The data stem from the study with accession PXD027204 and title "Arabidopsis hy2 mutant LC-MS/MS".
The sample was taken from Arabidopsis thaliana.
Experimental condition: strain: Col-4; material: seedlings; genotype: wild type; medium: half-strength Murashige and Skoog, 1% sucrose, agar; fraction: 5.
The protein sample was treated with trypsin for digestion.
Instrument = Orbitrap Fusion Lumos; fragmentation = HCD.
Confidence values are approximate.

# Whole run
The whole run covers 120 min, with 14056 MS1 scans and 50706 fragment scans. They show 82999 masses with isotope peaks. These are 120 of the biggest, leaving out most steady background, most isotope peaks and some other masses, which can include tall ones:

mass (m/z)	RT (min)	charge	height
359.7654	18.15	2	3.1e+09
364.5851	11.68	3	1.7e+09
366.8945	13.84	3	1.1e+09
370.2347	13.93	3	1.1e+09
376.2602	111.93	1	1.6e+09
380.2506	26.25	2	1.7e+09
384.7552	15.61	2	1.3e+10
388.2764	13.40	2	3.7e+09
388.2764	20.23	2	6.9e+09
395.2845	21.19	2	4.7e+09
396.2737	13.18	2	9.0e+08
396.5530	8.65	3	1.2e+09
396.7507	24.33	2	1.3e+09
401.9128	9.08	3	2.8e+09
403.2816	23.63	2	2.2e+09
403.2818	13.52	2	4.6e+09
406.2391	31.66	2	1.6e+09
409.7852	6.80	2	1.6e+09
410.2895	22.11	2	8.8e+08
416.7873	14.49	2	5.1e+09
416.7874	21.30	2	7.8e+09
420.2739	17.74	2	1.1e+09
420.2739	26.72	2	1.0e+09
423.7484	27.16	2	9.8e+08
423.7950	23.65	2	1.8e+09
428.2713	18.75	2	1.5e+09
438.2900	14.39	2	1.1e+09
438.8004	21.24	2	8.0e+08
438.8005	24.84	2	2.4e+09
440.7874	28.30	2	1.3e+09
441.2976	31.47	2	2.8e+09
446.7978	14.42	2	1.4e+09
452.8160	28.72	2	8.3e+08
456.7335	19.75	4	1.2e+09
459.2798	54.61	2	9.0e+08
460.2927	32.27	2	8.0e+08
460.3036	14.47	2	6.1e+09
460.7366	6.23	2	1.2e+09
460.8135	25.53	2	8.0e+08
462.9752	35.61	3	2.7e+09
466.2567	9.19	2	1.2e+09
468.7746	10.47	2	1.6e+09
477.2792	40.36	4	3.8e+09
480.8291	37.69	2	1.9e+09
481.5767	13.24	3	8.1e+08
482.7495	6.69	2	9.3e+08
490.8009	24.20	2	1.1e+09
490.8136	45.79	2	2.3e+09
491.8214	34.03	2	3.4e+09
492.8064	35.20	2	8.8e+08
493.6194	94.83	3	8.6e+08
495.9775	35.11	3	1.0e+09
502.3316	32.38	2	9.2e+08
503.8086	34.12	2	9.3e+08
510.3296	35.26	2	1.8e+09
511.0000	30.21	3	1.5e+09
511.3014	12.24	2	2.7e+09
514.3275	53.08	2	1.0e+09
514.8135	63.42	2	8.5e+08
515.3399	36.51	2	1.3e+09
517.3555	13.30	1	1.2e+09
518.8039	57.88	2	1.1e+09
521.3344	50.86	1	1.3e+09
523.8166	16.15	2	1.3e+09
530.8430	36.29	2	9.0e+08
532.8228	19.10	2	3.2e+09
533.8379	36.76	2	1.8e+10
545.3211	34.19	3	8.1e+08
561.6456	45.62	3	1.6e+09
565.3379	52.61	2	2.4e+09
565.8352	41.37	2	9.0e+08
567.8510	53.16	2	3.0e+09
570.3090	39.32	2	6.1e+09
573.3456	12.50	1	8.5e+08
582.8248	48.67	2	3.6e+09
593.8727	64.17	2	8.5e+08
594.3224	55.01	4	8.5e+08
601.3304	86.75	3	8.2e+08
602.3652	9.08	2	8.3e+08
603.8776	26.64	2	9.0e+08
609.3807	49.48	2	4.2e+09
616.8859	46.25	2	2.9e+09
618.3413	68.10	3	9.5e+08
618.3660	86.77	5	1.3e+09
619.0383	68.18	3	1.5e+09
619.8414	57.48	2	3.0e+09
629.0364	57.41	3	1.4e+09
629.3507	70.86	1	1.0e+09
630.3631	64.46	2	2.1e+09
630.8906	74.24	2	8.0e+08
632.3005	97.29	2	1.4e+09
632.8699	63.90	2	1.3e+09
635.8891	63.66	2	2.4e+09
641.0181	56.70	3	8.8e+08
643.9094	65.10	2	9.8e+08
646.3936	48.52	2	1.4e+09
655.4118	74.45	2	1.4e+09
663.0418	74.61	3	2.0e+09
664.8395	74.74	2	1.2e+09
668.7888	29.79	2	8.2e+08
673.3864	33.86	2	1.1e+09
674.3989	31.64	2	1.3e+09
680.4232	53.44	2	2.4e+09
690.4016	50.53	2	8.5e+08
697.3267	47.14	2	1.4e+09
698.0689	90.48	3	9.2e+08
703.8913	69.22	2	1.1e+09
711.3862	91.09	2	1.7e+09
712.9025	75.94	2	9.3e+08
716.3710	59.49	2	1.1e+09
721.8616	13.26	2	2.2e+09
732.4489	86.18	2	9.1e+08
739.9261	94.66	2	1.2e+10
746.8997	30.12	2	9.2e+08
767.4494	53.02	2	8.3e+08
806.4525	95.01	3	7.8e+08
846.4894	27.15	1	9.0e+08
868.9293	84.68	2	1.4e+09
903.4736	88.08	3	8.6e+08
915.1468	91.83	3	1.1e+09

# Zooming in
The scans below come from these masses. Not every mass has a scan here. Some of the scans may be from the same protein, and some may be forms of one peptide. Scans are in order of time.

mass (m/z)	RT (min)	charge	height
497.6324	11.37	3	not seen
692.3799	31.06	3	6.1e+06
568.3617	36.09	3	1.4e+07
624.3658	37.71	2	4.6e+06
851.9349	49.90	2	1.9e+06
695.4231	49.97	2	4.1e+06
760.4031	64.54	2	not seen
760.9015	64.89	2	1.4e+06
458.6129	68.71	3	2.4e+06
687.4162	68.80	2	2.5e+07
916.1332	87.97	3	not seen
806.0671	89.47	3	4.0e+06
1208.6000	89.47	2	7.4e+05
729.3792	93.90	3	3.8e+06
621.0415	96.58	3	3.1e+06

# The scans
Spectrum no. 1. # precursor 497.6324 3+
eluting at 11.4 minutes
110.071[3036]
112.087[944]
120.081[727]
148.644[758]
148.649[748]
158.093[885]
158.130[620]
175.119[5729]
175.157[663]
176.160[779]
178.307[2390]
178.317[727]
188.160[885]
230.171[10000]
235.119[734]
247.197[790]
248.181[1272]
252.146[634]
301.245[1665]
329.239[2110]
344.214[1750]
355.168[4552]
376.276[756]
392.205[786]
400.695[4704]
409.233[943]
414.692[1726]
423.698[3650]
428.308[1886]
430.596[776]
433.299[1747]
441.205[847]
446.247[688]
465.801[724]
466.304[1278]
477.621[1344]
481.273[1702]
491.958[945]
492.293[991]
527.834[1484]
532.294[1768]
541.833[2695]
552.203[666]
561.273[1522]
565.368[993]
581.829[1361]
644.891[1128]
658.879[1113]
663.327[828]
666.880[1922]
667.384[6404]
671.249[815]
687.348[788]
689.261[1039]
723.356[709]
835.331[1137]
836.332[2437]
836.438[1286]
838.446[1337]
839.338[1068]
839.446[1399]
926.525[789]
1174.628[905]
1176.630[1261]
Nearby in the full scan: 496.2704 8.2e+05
ID: (tmt)-VVHC(cam)K(tmt)PHR
Confidence: 99%
Lower-ranked matches: none
Protein: Phototropin-1 (PHOT1, O48963)
Peak identities:
- imm H, 110.07
- imm R-NH3, 112.09
- y1-NH3, 158.09
- y1, 175.12
- cleaved tag, 230.17
- a1, 301.25
- b1, 329.24
- y3-NH3, 392.21
- y3, 409.23
- b2, 428.31
- p-NH3+++, 491.96
- p-NH3+++ 13C, 492.29
- y6++, 532.29
- b5++, 541.83
- b3, 565.37
- y7++, 581.83
- y5, 926.53

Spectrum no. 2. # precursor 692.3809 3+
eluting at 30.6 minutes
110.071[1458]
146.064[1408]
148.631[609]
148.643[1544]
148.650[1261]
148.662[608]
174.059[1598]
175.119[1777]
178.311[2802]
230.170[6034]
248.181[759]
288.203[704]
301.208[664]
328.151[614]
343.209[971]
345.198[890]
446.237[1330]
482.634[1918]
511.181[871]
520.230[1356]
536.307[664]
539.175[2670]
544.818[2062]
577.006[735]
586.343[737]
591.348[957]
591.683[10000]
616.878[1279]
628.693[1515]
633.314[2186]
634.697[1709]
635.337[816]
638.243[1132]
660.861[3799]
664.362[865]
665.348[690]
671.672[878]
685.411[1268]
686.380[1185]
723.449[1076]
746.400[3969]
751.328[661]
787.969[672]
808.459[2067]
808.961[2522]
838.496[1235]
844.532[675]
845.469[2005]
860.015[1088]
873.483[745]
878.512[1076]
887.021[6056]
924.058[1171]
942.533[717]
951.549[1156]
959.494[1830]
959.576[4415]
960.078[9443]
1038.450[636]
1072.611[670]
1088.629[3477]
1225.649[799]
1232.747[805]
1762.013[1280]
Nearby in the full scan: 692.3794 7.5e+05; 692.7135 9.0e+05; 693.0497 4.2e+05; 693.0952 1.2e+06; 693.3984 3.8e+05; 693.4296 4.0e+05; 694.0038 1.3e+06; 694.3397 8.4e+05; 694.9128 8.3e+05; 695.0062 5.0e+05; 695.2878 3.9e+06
ID: (ac)-MEPTEK(tmt)PSTK(tmt)PSSR
Confidence: 99%
Lower-ranked matches: none
Protein: Phototropin-1 (PHOT1, O48963)
Peak identities:
- a1, 146.06
- b1, 174.06
- y1, 175.12
- cleaved tag, 230.17
- internal EPT, 328.15
- y4, 446.24
- y8-NH3++, 536.31
- y8++, 544.82
- y12+++, 591.68
- y13+++, 634.70
- internal PTEK(tmt), 685.41
- p-H2O+++, 686.38
- y9++, 723.45
- y10++, 787.97
- y11++, 838.50
- y12-NH3++, 878.51
- y12++, 887.02
- y13-H2O++, 942.53
- y13++, 951.55
- y8, 1088.63

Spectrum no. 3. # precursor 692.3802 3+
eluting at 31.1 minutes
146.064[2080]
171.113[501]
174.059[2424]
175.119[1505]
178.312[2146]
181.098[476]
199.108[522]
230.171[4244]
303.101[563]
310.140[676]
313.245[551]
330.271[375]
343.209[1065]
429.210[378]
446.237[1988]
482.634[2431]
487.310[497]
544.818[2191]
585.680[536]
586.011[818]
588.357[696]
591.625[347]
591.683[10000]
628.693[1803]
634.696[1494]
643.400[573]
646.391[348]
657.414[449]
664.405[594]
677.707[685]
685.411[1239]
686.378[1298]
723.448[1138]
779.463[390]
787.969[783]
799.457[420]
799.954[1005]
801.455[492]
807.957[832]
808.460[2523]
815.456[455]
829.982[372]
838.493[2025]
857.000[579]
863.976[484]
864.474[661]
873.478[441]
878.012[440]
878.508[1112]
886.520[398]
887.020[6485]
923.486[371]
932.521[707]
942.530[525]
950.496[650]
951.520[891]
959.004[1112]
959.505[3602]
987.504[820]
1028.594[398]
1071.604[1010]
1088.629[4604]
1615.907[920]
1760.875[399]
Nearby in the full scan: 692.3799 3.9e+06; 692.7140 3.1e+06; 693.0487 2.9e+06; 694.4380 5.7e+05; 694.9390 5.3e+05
The same precursor as scan 2. The peaks in common include that scan's y8, y8++, y9++, y10++, y11++, y12++, y12+++ and y13+++.
ID: (ac)-MEPTEK(tmt)PSTK(tmt)PSSR
Confidence: 99%
Lower-ranked matches: none
Protein: Phototropin-1 (PHOT1, O48963)
Peak identities:
- a1, 146.06
- internal PT-CO, 171.11
- b1, 174.06
- y1, 175.12
- internal PT-H2O, 181.10
- internal PT, 199.11
- cleaved tag, 230.17
- b2, 303.10
- y4-NH3, 429.21
- y4, 446.24
- internal EK(tmt), 487.31
- y8++, 544.82
- internal TEK(tmt), 588.36
- y12+++, 591.68
- y13+++, 634.70
- internal K(tmt)PST, 643.40
- internal PTEK(tmt), 685.41
- p-H2O+++, 686.38
- y9++, 723.45
- y10-NH3++, 779.46
- y10++, 787.97
- b10++, 815.46
- y11-NH3++, 829.98
- y11++, 838.49
- b11++, 863.98
- b11++ 13C, 864.47
- y12-H2O++, 878.01
- y12-NH3++, 878.51
- y12++, 887.02
- y13-H2O++, 942.53
- a6, 959.51
- b6, 987.50
- y8-NH3, 1071.60
- y8, 1088.63

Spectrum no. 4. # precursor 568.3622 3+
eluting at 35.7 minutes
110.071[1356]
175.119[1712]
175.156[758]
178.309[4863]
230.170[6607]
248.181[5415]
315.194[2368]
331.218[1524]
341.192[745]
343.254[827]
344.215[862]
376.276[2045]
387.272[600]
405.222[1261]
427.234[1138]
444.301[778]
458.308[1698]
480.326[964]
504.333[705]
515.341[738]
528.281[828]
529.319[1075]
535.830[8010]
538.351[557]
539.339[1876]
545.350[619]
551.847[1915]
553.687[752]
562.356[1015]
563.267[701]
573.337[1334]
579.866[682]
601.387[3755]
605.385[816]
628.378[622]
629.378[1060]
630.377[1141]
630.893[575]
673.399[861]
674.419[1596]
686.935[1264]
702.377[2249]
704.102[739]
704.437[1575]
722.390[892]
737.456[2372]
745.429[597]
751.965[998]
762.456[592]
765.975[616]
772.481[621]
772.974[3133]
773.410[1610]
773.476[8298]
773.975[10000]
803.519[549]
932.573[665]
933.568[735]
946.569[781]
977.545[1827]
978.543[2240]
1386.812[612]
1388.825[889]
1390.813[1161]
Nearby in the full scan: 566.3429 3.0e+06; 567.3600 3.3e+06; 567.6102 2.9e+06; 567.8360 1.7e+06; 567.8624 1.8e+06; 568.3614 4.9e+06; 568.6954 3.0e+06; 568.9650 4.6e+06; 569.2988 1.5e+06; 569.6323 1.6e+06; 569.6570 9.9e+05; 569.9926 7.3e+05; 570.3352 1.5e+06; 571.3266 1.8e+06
ID: (tmt)-TITAEK(tmt)PQK(tmt)
Confidence: 99%
Lower-ranked matches: none
Protein: Phototropin-1 (PHOT1, O48963)
Peak identities:
- cleaved tag, 230.17
- b1, 331.22
- y1, 376.28
- b2, 444.30
- y2, 504.33
- y5-NH3++, 535.83
- b3, 545.35
- b6++, 551.85
- p-H2O+++, 562.36
- y6++, 579.87
- y3, 601.39
- y8++, 686.94
- b5, 745.43

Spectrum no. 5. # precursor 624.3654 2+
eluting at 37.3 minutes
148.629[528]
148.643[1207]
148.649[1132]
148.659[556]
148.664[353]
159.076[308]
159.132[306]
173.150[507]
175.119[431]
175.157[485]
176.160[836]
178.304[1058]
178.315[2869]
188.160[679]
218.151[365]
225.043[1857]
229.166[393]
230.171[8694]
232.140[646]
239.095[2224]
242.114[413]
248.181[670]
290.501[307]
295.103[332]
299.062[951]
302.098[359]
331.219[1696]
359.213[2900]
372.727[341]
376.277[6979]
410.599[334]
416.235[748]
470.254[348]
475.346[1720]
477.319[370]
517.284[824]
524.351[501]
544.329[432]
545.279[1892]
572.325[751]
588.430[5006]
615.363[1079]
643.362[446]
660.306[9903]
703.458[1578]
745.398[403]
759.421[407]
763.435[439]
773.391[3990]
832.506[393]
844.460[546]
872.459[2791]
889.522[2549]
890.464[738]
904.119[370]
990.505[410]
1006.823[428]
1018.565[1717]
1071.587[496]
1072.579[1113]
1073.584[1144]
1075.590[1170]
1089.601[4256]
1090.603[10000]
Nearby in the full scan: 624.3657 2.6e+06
ID: (tmt)-EGEDLVK(tmt)
Confidence: 99%
Lower-ranked matches: none
Protein: Phototropin-1 (PHOT1, O48963)
Peak identities:
- cleaved tag, 230.17
- internal GED, 302.10
- a1, 331.22
- b1, 359.21
- y1, 376.28
- b2, 416.24
- y2, 475.35
- a3, 517.28
- b3, 545.28
- y3, 588.43
- p-H2O++, 615.36
- b4, 660.31
- y4, 703.46
- a5, 745.40
- b5, 773.39
- y5, 832.51
- a6, 844.46
- b6, 872.46
- y6, 889.52

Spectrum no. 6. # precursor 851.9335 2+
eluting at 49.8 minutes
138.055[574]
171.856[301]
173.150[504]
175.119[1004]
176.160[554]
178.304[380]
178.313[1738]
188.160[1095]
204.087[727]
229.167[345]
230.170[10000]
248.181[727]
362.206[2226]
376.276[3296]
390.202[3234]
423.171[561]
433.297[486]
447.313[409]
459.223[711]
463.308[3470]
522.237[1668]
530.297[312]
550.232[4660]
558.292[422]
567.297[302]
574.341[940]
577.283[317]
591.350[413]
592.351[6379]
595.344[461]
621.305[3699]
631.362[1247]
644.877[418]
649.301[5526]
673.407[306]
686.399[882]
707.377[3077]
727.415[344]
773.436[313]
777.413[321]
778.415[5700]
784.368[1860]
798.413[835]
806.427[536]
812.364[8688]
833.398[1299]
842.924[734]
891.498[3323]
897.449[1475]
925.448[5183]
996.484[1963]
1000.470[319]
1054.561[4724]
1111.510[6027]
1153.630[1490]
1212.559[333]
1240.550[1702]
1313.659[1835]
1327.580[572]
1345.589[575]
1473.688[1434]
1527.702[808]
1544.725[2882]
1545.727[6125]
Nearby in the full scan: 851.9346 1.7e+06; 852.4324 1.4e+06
ID: (tmt)-C(cam)C(cam)VYIADESK(tmt)
Confidence: 99%
Lower-ranked matches: none
Protein: Translation initiation factor eIF2B subunit gamma (At5g19485, Q1G3F7)
Peak identities:
- cleaved tag, 230.17
- a1, 362.21
- y1, 376.28
- b1, 390.20
- internal C(cam)VY, 423.17
- y2, 463.31
- a2, 522.24
- b2, 550.23
- y3-H2O, 574.34
- y3, 592.35
- a3, 621.31
- b3, 649.30
- y4, 707.38
- y5, 778.42
- a4, 784.37
- b4, 812.36
- p-H2O++, 842.92
- y6, 891.50
- a5, 897.45
- b5, 925.45
- b6, 996.48
- y7, 1054.56
- b7, 1111.51
- y8, 1153.63
- a8, 1212.56
- b8, 1240.55
- y9, 1313.66
- b9, 1327.58

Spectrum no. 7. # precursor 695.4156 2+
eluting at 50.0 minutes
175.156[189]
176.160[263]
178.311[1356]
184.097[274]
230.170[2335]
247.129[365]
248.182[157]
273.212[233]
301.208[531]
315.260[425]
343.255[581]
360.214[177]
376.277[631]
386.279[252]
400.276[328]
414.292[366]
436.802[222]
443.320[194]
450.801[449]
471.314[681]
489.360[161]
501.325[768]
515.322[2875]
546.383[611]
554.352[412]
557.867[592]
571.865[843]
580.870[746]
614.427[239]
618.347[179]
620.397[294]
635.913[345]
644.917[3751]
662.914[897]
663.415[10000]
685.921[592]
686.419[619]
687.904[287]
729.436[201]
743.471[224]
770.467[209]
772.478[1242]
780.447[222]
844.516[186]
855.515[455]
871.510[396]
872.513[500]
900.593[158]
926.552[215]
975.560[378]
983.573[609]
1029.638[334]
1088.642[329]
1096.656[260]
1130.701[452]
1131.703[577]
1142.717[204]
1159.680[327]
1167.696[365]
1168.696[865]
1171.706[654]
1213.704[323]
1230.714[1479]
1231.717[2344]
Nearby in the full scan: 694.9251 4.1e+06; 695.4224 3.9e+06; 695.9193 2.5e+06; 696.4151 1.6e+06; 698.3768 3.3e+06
ID: (tmt)-LGAM(ox)PEGLK(tmt)
Confidence: 90%
Lower-ranked matches: none
Protein: Hsp70-Hsp90 organizing protein 1 (HOP1, Q9LNB6) (or a close relative)
Peak identities:
- cleaved tag, 230.17
- a1, 315.26
- b1, 343.26
- y1, 376.28
- b2, 400.28
- a3, 443.32
- b3, 471.31
- y2, 489.36
- y3, 546.38
- b4-CH4SO, 554.35
- b4, 618.35
- p-CH4SO++, 663.42
- y5, 772.48
- b6-CH4SO, 780.45
- y6-CH4SO, 855.52
- y7-CH4SO, 926.55
- y8-CH4SO, 983.57

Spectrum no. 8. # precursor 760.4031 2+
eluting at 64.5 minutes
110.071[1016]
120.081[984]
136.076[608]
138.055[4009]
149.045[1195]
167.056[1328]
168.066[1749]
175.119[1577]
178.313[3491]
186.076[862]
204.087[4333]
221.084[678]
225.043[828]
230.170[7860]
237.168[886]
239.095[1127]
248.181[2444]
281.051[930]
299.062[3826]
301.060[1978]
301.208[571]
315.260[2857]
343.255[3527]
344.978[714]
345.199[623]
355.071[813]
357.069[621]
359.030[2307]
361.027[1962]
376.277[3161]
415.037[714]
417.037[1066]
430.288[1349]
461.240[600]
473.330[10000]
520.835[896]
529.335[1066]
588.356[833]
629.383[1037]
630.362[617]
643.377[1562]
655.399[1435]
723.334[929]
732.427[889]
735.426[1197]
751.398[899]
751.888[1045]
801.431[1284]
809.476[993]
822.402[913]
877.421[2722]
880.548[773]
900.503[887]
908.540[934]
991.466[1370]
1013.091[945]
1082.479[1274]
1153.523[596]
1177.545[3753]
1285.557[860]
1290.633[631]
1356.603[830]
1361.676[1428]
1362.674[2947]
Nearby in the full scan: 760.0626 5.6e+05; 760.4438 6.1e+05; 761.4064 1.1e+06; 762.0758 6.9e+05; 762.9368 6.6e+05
ID: (tmt)-IWNPSTGSC(cam)LR
Confidence: 90%
Lower-ranked matches: none
Protein: hypothetical protein (AT9943_LOCUS11677, A0A7G2EPF5)
Peak identities:
- y1, 175.12
- cleaved tag, 230.17
- a1, 315.26
- b1, 343.26
- b2, 529.34
- b3, 643.38
- p-H2O++, 751.40
- p-NH3++, 751.89
- y8, 877.42
- y9, 991.47
- y10, 1177.55

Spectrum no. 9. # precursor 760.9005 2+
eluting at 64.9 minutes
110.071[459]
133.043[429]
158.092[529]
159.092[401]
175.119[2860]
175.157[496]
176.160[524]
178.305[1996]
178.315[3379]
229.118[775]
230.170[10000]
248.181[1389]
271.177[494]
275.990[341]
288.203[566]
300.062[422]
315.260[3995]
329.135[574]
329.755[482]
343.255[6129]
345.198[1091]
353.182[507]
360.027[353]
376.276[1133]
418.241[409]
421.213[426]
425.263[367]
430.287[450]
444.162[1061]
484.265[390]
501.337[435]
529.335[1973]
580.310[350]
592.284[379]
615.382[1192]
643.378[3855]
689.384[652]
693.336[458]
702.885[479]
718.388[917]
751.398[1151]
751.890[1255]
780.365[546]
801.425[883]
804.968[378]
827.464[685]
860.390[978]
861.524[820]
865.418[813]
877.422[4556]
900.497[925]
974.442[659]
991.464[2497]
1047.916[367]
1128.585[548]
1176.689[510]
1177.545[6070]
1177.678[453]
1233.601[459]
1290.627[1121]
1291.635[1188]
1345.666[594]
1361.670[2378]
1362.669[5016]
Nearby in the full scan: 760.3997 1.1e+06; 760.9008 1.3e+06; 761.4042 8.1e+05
ID: (tmt)-IWNPSTGSC(cam)LR as its M+1 isotope
Confidence: 99%
Lower-ranked matches: none
Protein: hypothetical protein (AT9943_LOCUS11677, A0A7G2EPF5)
Peak identities:
- imm C(cam), 133.04
- y1-NH3, 158.09
- imm W, 159.09
- y1, 175.12
- cleaved tag, 230.17
- y2-NH3, 271.18
- y2, 288.20
- a1, 315.26
- b1, 343.26
- a2, 501.34
- b2, 529.34
- y5, 592.28
- a3, 615.38
- b3, 643.38
- y6, 693.34
- p-H2O++, 751.40
- p-NH3++, 751.89
- y7, 780.37
- b5, 827.46
- y8-NH3, 860.39
- y8, 877.42
- y9-NH3, 974.44
- y9, 991.46
- y10, 1177.55
- b10, 1345.67

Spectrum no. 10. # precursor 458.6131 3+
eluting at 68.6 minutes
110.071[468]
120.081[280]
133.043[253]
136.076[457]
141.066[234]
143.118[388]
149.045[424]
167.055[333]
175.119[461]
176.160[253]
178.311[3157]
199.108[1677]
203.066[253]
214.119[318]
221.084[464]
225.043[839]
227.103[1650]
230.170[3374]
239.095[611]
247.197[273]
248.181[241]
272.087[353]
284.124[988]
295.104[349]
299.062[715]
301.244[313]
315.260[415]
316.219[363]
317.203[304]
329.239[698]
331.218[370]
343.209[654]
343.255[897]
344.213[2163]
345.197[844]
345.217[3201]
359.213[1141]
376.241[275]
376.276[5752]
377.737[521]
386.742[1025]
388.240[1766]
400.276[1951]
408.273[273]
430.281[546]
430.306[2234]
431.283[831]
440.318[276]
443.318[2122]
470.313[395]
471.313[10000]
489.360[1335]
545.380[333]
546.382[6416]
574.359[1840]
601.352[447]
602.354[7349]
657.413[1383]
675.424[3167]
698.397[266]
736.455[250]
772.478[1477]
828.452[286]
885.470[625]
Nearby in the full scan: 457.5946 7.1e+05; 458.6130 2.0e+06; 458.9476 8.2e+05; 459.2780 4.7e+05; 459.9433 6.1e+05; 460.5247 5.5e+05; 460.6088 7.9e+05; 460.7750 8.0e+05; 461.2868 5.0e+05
Relative to scan 7, the neutral mass is about 16.00 Da lighter. The peaks in common include that scan's b1, b2, b3, y1, y2, y3 and y5. Moved by the same mass: scan 7's b4 to 602.35.
ID: (tmt)-LGAMPEGLK(tmt)
Confidence: 99%
Lower-ranked matches: none
Protein: Hsp70-Hsp90 organizing protein 1 (HOP1, Q9LNB6) (or a close relative)
Peak identities:
- internal PE-CO, 199.11
- internal PE, 227.10
- cleaved tag, 230.17
- internal PEG, 284.12
- a1, 315.26
- b1, 343.26
- y1, 376.28
- y5-H2O++, 377.74
- y5++, 386.74
- b2, 400.28
- a3, 443.32
- b3, 471.31
- y2, 489.36
- y3, 546.38
- a4, 574.36
- b4, 602.35
- y4-H2O, 657.41
- y4, 675.42
- y5, 772.48
- b6, 828.45
- b7, 885.47

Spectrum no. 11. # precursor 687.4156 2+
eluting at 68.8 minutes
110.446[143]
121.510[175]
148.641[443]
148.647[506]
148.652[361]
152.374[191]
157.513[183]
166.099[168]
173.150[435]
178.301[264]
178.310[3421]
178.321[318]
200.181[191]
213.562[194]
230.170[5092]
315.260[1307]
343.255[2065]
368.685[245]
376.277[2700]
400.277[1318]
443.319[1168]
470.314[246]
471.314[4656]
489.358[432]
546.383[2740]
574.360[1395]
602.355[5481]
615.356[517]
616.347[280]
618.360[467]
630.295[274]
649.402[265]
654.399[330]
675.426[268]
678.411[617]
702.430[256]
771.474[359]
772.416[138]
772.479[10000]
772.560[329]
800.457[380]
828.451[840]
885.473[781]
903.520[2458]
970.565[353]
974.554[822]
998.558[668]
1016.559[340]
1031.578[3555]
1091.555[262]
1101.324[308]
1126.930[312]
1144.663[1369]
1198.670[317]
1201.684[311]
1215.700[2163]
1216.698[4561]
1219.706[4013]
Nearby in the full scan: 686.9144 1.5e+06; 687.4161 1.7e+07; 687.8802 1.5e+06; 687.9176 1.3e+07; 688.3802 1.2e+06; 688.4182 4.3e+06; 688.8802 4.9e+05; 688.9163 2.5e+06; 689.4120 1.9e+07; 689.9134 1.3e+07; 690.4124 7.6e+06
The same neutral mass as scan 10, at another charge and at about the same time. Recurring here: that scan's b4, b6, b7, y1, y2, y3, y4 and y5.
ID: (tmt)-LGAMPEGLK(tmt)
Confidence: 99%
Lower-ranked matches: none
Protein: Hsp70-Hsp90 organizing protein 1 (HOP1, Q9LNB6) (or a close relative)
Peak identities:
- cleaved tag, 230.17
- a1, 315.26
- b1, 343.26
- y1, 376.28
- b2, 400.28
- a3, 443.32
- b3, 471.31
- y2, 489.36
- y3, 546.38
- a4, 574.36
- b4, 602.36
- y4, 675.43
- p-H2O++, 678.41
- y5, 772.48
- a6, 800.46
- b6, 828.45
- b7, 885.47
- y6, 903.52
- a8, 970.57
- y7, 974.55
- b8, 998.56
- y8, 1031.58

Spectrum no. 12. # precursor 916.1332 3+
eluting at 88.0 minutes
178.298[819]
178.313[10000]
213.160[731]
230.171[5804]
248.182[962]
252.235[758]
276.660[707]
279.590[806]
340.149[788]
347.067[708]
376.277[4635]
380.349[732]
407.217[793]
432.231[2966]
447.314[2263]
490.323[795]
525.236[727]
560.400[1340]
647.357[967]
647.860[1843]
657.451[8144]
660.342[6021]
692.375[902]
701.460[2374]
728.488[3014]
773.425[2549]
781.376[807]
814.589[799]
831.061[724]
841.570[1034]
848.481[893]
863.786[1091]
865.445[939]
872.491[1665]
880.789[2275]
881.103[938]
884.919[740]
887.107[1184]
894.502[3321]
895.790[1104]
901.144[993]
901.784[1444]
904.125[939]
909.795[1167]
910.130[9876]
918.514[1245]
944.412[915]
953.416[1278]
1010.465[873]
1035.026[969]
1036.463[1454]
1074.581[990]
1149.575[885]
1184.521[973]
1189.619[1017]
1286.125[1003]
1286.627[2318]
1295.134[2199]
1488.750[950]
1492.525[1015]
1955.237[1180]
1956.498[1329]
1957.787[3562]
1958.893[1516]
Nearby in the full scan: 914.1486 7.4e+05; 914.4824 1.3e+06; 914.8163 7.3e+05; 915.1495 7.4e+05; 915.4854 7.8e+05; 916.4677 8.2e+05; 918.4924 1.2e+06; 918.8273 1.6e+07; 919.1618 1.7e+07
ID: not identified

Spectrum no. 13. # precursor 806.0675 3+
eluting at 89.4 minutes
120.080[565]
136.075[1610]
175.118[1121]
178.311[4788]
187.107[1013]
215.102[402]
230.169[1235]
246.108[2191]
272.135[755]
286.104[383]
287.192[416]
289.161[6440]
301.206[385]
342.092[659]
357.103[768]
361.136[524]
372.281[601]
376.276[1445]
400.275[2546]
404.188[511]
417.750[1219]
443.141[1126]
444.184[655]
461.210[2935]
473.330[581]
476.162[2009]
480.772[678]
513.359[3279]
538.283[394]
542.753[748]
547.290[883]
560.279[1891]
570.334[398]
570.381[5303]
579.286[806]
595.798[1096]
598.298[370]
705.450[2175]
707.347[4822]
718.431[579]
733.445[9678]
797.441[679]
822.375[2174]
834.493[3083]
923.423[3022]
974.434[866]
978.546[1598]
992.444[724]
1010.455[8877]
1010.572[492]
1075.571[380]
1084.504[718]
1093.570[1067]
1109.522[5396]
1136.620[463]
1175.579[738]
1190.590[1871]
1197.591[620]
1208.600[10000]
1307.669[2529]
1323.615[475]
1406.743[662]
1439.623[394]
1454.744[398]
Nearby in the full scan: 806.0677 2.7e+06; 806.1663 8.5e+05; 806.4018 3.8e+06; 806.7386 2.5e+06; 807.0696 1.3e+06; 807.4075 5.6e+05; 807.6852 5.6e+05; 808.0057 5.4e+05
ID: (tmt)-GILGYTEEDVVSNDFLGDSR as its M+1 isotope
Confidence: 99%
Lower-ranked matches: none
Protein: Glyceraldehyde-3-phosphate dehydrogenase GAPCP2, chloroplastic (GAPCP2, Q5E924)
Peak identities:
- imm F, 120.08
- imm Y, 136.08
- y1, 175.12
- internal VS, 187.11
- internal DV, 215.10
- cleaved tag, 230.17
- b1, 287.19
- a2, 372.28
- b2, 400.28
- b3, 513.36
- b4, 570.38
- y11-H2O++, 595.80
- a5, 705.45
- b5, 733.45
- b6, 834.49
- y8, 923.42
- y9-H2O, 992.44
- y9, 1010.46
- y10, 1109.52
- y11-H2O, 1190.59
- y11, 1208.60
- y12, 1323.62

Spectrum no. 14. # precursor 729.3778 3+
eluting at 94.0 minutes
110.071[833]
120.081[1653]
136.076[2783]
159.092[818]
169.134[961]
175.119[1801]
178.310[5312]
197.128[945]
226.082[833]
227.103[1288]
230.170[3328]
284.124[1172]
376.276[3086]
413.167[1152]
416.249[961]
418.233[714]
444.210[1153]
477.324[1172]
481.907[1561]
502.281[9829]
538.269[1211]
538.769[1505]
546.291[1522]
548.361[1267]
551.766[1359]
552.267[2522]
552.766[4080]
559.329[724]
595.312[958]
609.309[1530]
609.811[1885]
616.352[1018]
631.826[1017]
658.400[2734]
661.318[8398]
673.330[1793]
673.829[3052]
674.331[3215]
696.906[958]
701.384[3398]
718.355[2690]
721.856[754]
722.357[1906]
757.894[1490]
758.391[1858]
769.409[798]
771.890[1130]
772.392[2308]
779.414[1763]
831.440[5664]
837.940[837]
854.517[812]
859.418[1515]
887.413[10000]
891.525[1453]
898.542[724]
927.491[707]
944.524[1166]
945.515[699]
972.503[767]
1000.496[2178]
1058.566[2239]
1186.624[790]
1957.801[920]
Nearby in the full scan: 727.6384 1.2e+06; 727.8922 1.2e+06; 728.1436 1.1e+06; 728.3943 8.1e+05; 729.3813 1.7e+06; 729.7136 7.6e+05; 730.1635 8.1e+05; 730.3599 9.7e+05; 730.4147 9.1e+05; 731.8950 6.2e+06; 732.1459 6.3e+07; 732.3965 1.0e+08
ID: (tmt)-GMQDPEIQNILTDPVMR
Confidence: 99%
Lower-ranked matches: none
Protein: Hsp70-Hsp90 organizing protein 1 (HOP1, Q9LNB6) (or a close relative)
Peak identities:
- y1, 175.12
- cleaved tag, 230.17
- b2, 418.23
- y4, 502.28
- b3, 546.29
- b4, 661.32
- y6, 718.36
- y7, 831.44
- a6, 859.42
- b6, 887.41
- y8-NH3, 927.49
- y8, 944.52
- a7, 972.50
- b7, 1000.50
- y9, 1058.57
- y10, 1186.62

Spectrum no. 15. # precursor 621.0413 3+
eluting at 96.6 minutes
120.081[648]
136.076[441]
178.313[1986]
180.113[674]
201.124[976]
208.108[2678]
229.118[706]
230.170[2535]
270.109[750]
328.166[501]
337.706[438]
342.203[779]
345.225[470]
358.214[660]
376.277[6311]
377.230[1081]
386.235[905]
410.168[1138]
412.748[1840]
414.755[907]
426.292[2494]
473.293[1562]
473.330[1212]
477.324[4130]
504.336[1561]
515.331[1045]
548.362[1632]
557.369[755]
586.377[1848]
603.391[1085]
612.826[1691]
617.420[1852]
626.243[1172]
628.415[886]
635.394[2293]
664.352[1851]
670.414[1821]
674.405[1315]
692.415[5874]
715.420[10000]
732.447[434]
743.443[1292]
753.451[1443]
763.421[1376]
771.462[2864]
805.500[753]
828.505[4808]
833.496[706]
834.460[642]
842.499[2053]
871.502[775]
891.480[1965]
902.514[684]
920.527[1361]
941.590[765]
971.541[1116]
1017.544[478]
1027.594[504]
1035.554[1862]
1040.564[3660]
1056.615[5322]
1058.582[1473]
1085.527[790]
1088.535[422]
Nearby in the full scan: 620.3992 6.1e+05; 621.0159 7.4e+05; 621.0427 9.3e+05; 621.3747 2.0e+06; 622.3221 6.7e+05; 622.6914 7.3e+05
ID: (tmt)-SGVLEIIDIGSATK(tmt)
Confidence: 99%
Lower-ranked matches: none
Protein: hypothetical protein (AT9943_LOCUS11677, A0A7G2EPF5)
Peak identities:
- internal ID-CO, 201.12
- internal ID, 229.12
- cleaved tag, 230.17
- y5-H2O++, 337.71
- internal VLE, 342.20
- y1, 376.28
- b3, 473.29
- y2, 477.32
- y3, 548.36
- b4, 586.38
- y4, 635.39
- y5-H2O, 674.41
- y5, 692.42
- b5, 715.42
- y6, 805.50
- b6, 828.51
- y7-H2O, 902.51
- y7, 920.53
- b7, 941.59
- b8, 1056.62
Probable co-eluting peptide: (tmt)-FASEVAGVQDLGILGR [z=3] - y3 345.23, y5 515.33, y6 628.42, b4 664.35, y7 743.44, b5 763.42, b6 834.46, y8 871.50, b7 891.48, y10 1027.59

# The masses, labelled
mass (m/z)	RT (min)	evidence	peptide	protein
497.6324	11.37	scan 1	(tmt)-VVHC(cam)K(tmt)PHR	PHOT1
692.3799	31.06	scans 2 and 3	(ac)-MEPTEK(tmt)PSTK(tmt)PSSR	PHOT1
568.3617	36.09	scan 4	(tmt)-TITAEK(tmt)PQK(tmt)	PHOT1
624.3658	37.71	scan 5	(tmt)-EGEDLVK(tmt)	PHOT1
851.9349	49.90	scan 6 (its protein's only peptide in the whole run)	(tmt)-C(cam)C(cam)VYIADESK(tmt)	Translation initiation factor eIF2B subunit gamma (Q1G3F7) (rests on one peptide)
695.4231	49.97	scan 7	(tmt)-LGAM(ox)PEGLK(tmt)	HOP1 (or a close relative)
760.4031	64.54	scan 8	(tmt)-IWNPSTGSC(cam)LR	hypothetical protein (A0A7G2EPF5)
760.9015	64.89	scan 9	(tmt)-IWNPSTGSC(cam)LR as its M+1 isotope	hypothetical protein (A0A7G2EPF5)
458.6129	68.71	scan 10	(tmt)-LGAMPEGLK(tmt)	HOP1 (or a close relative)
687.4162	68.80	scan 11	(tmt)-LGAMPEGLK(tmt)	HOP1 (or a close relative)
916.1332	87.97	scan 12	not assigned	-
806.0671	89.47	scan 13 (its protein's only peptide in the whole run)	(tmt)-GILGYTEEDVVSNDFLGDSR as its M+1 isotope	GAPCP2 (rests on one peptide)
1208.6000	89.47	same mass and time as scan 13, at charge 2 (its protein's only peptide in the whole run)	(tmt)-GILGYTEEDVVSNDFLGDSR as its M+1 isotope	GAPCP2 (rests on one peptide)
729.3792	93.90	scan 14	(tmt)-GMQDPEIQNILTDPVMR	HOP1 (or a close relative)
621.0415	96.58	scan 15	(tmt)-SGVLEIIDIGSATK(tmt)	hypothetical protein (A0A7G2EPF5)

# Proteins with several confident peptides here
- Scans 1, 2, 3, 4 and 5: 4 peptides of Phototropin-1 (PHOT1, O48963). These scans cover residues 1-14, 100-108, 596-602 and 632-639 of its 996 residues.
- Scans 7, 10, 11 and 14: 2 peptides of Hsp70-Hsp90 organizing protein 1 (HOP1, Q9LNB6). These scans cover residues 430-438 and 518-534 of its 572 residues. Each could also come from a close relative.
- Scans 8, 9 and 15: 2 peptides of hypothetical protein (AT9943_LOCUS11677, A0A7G2EPF5). These scans cover residues 10-20 and 45-58 of its 1062 residues.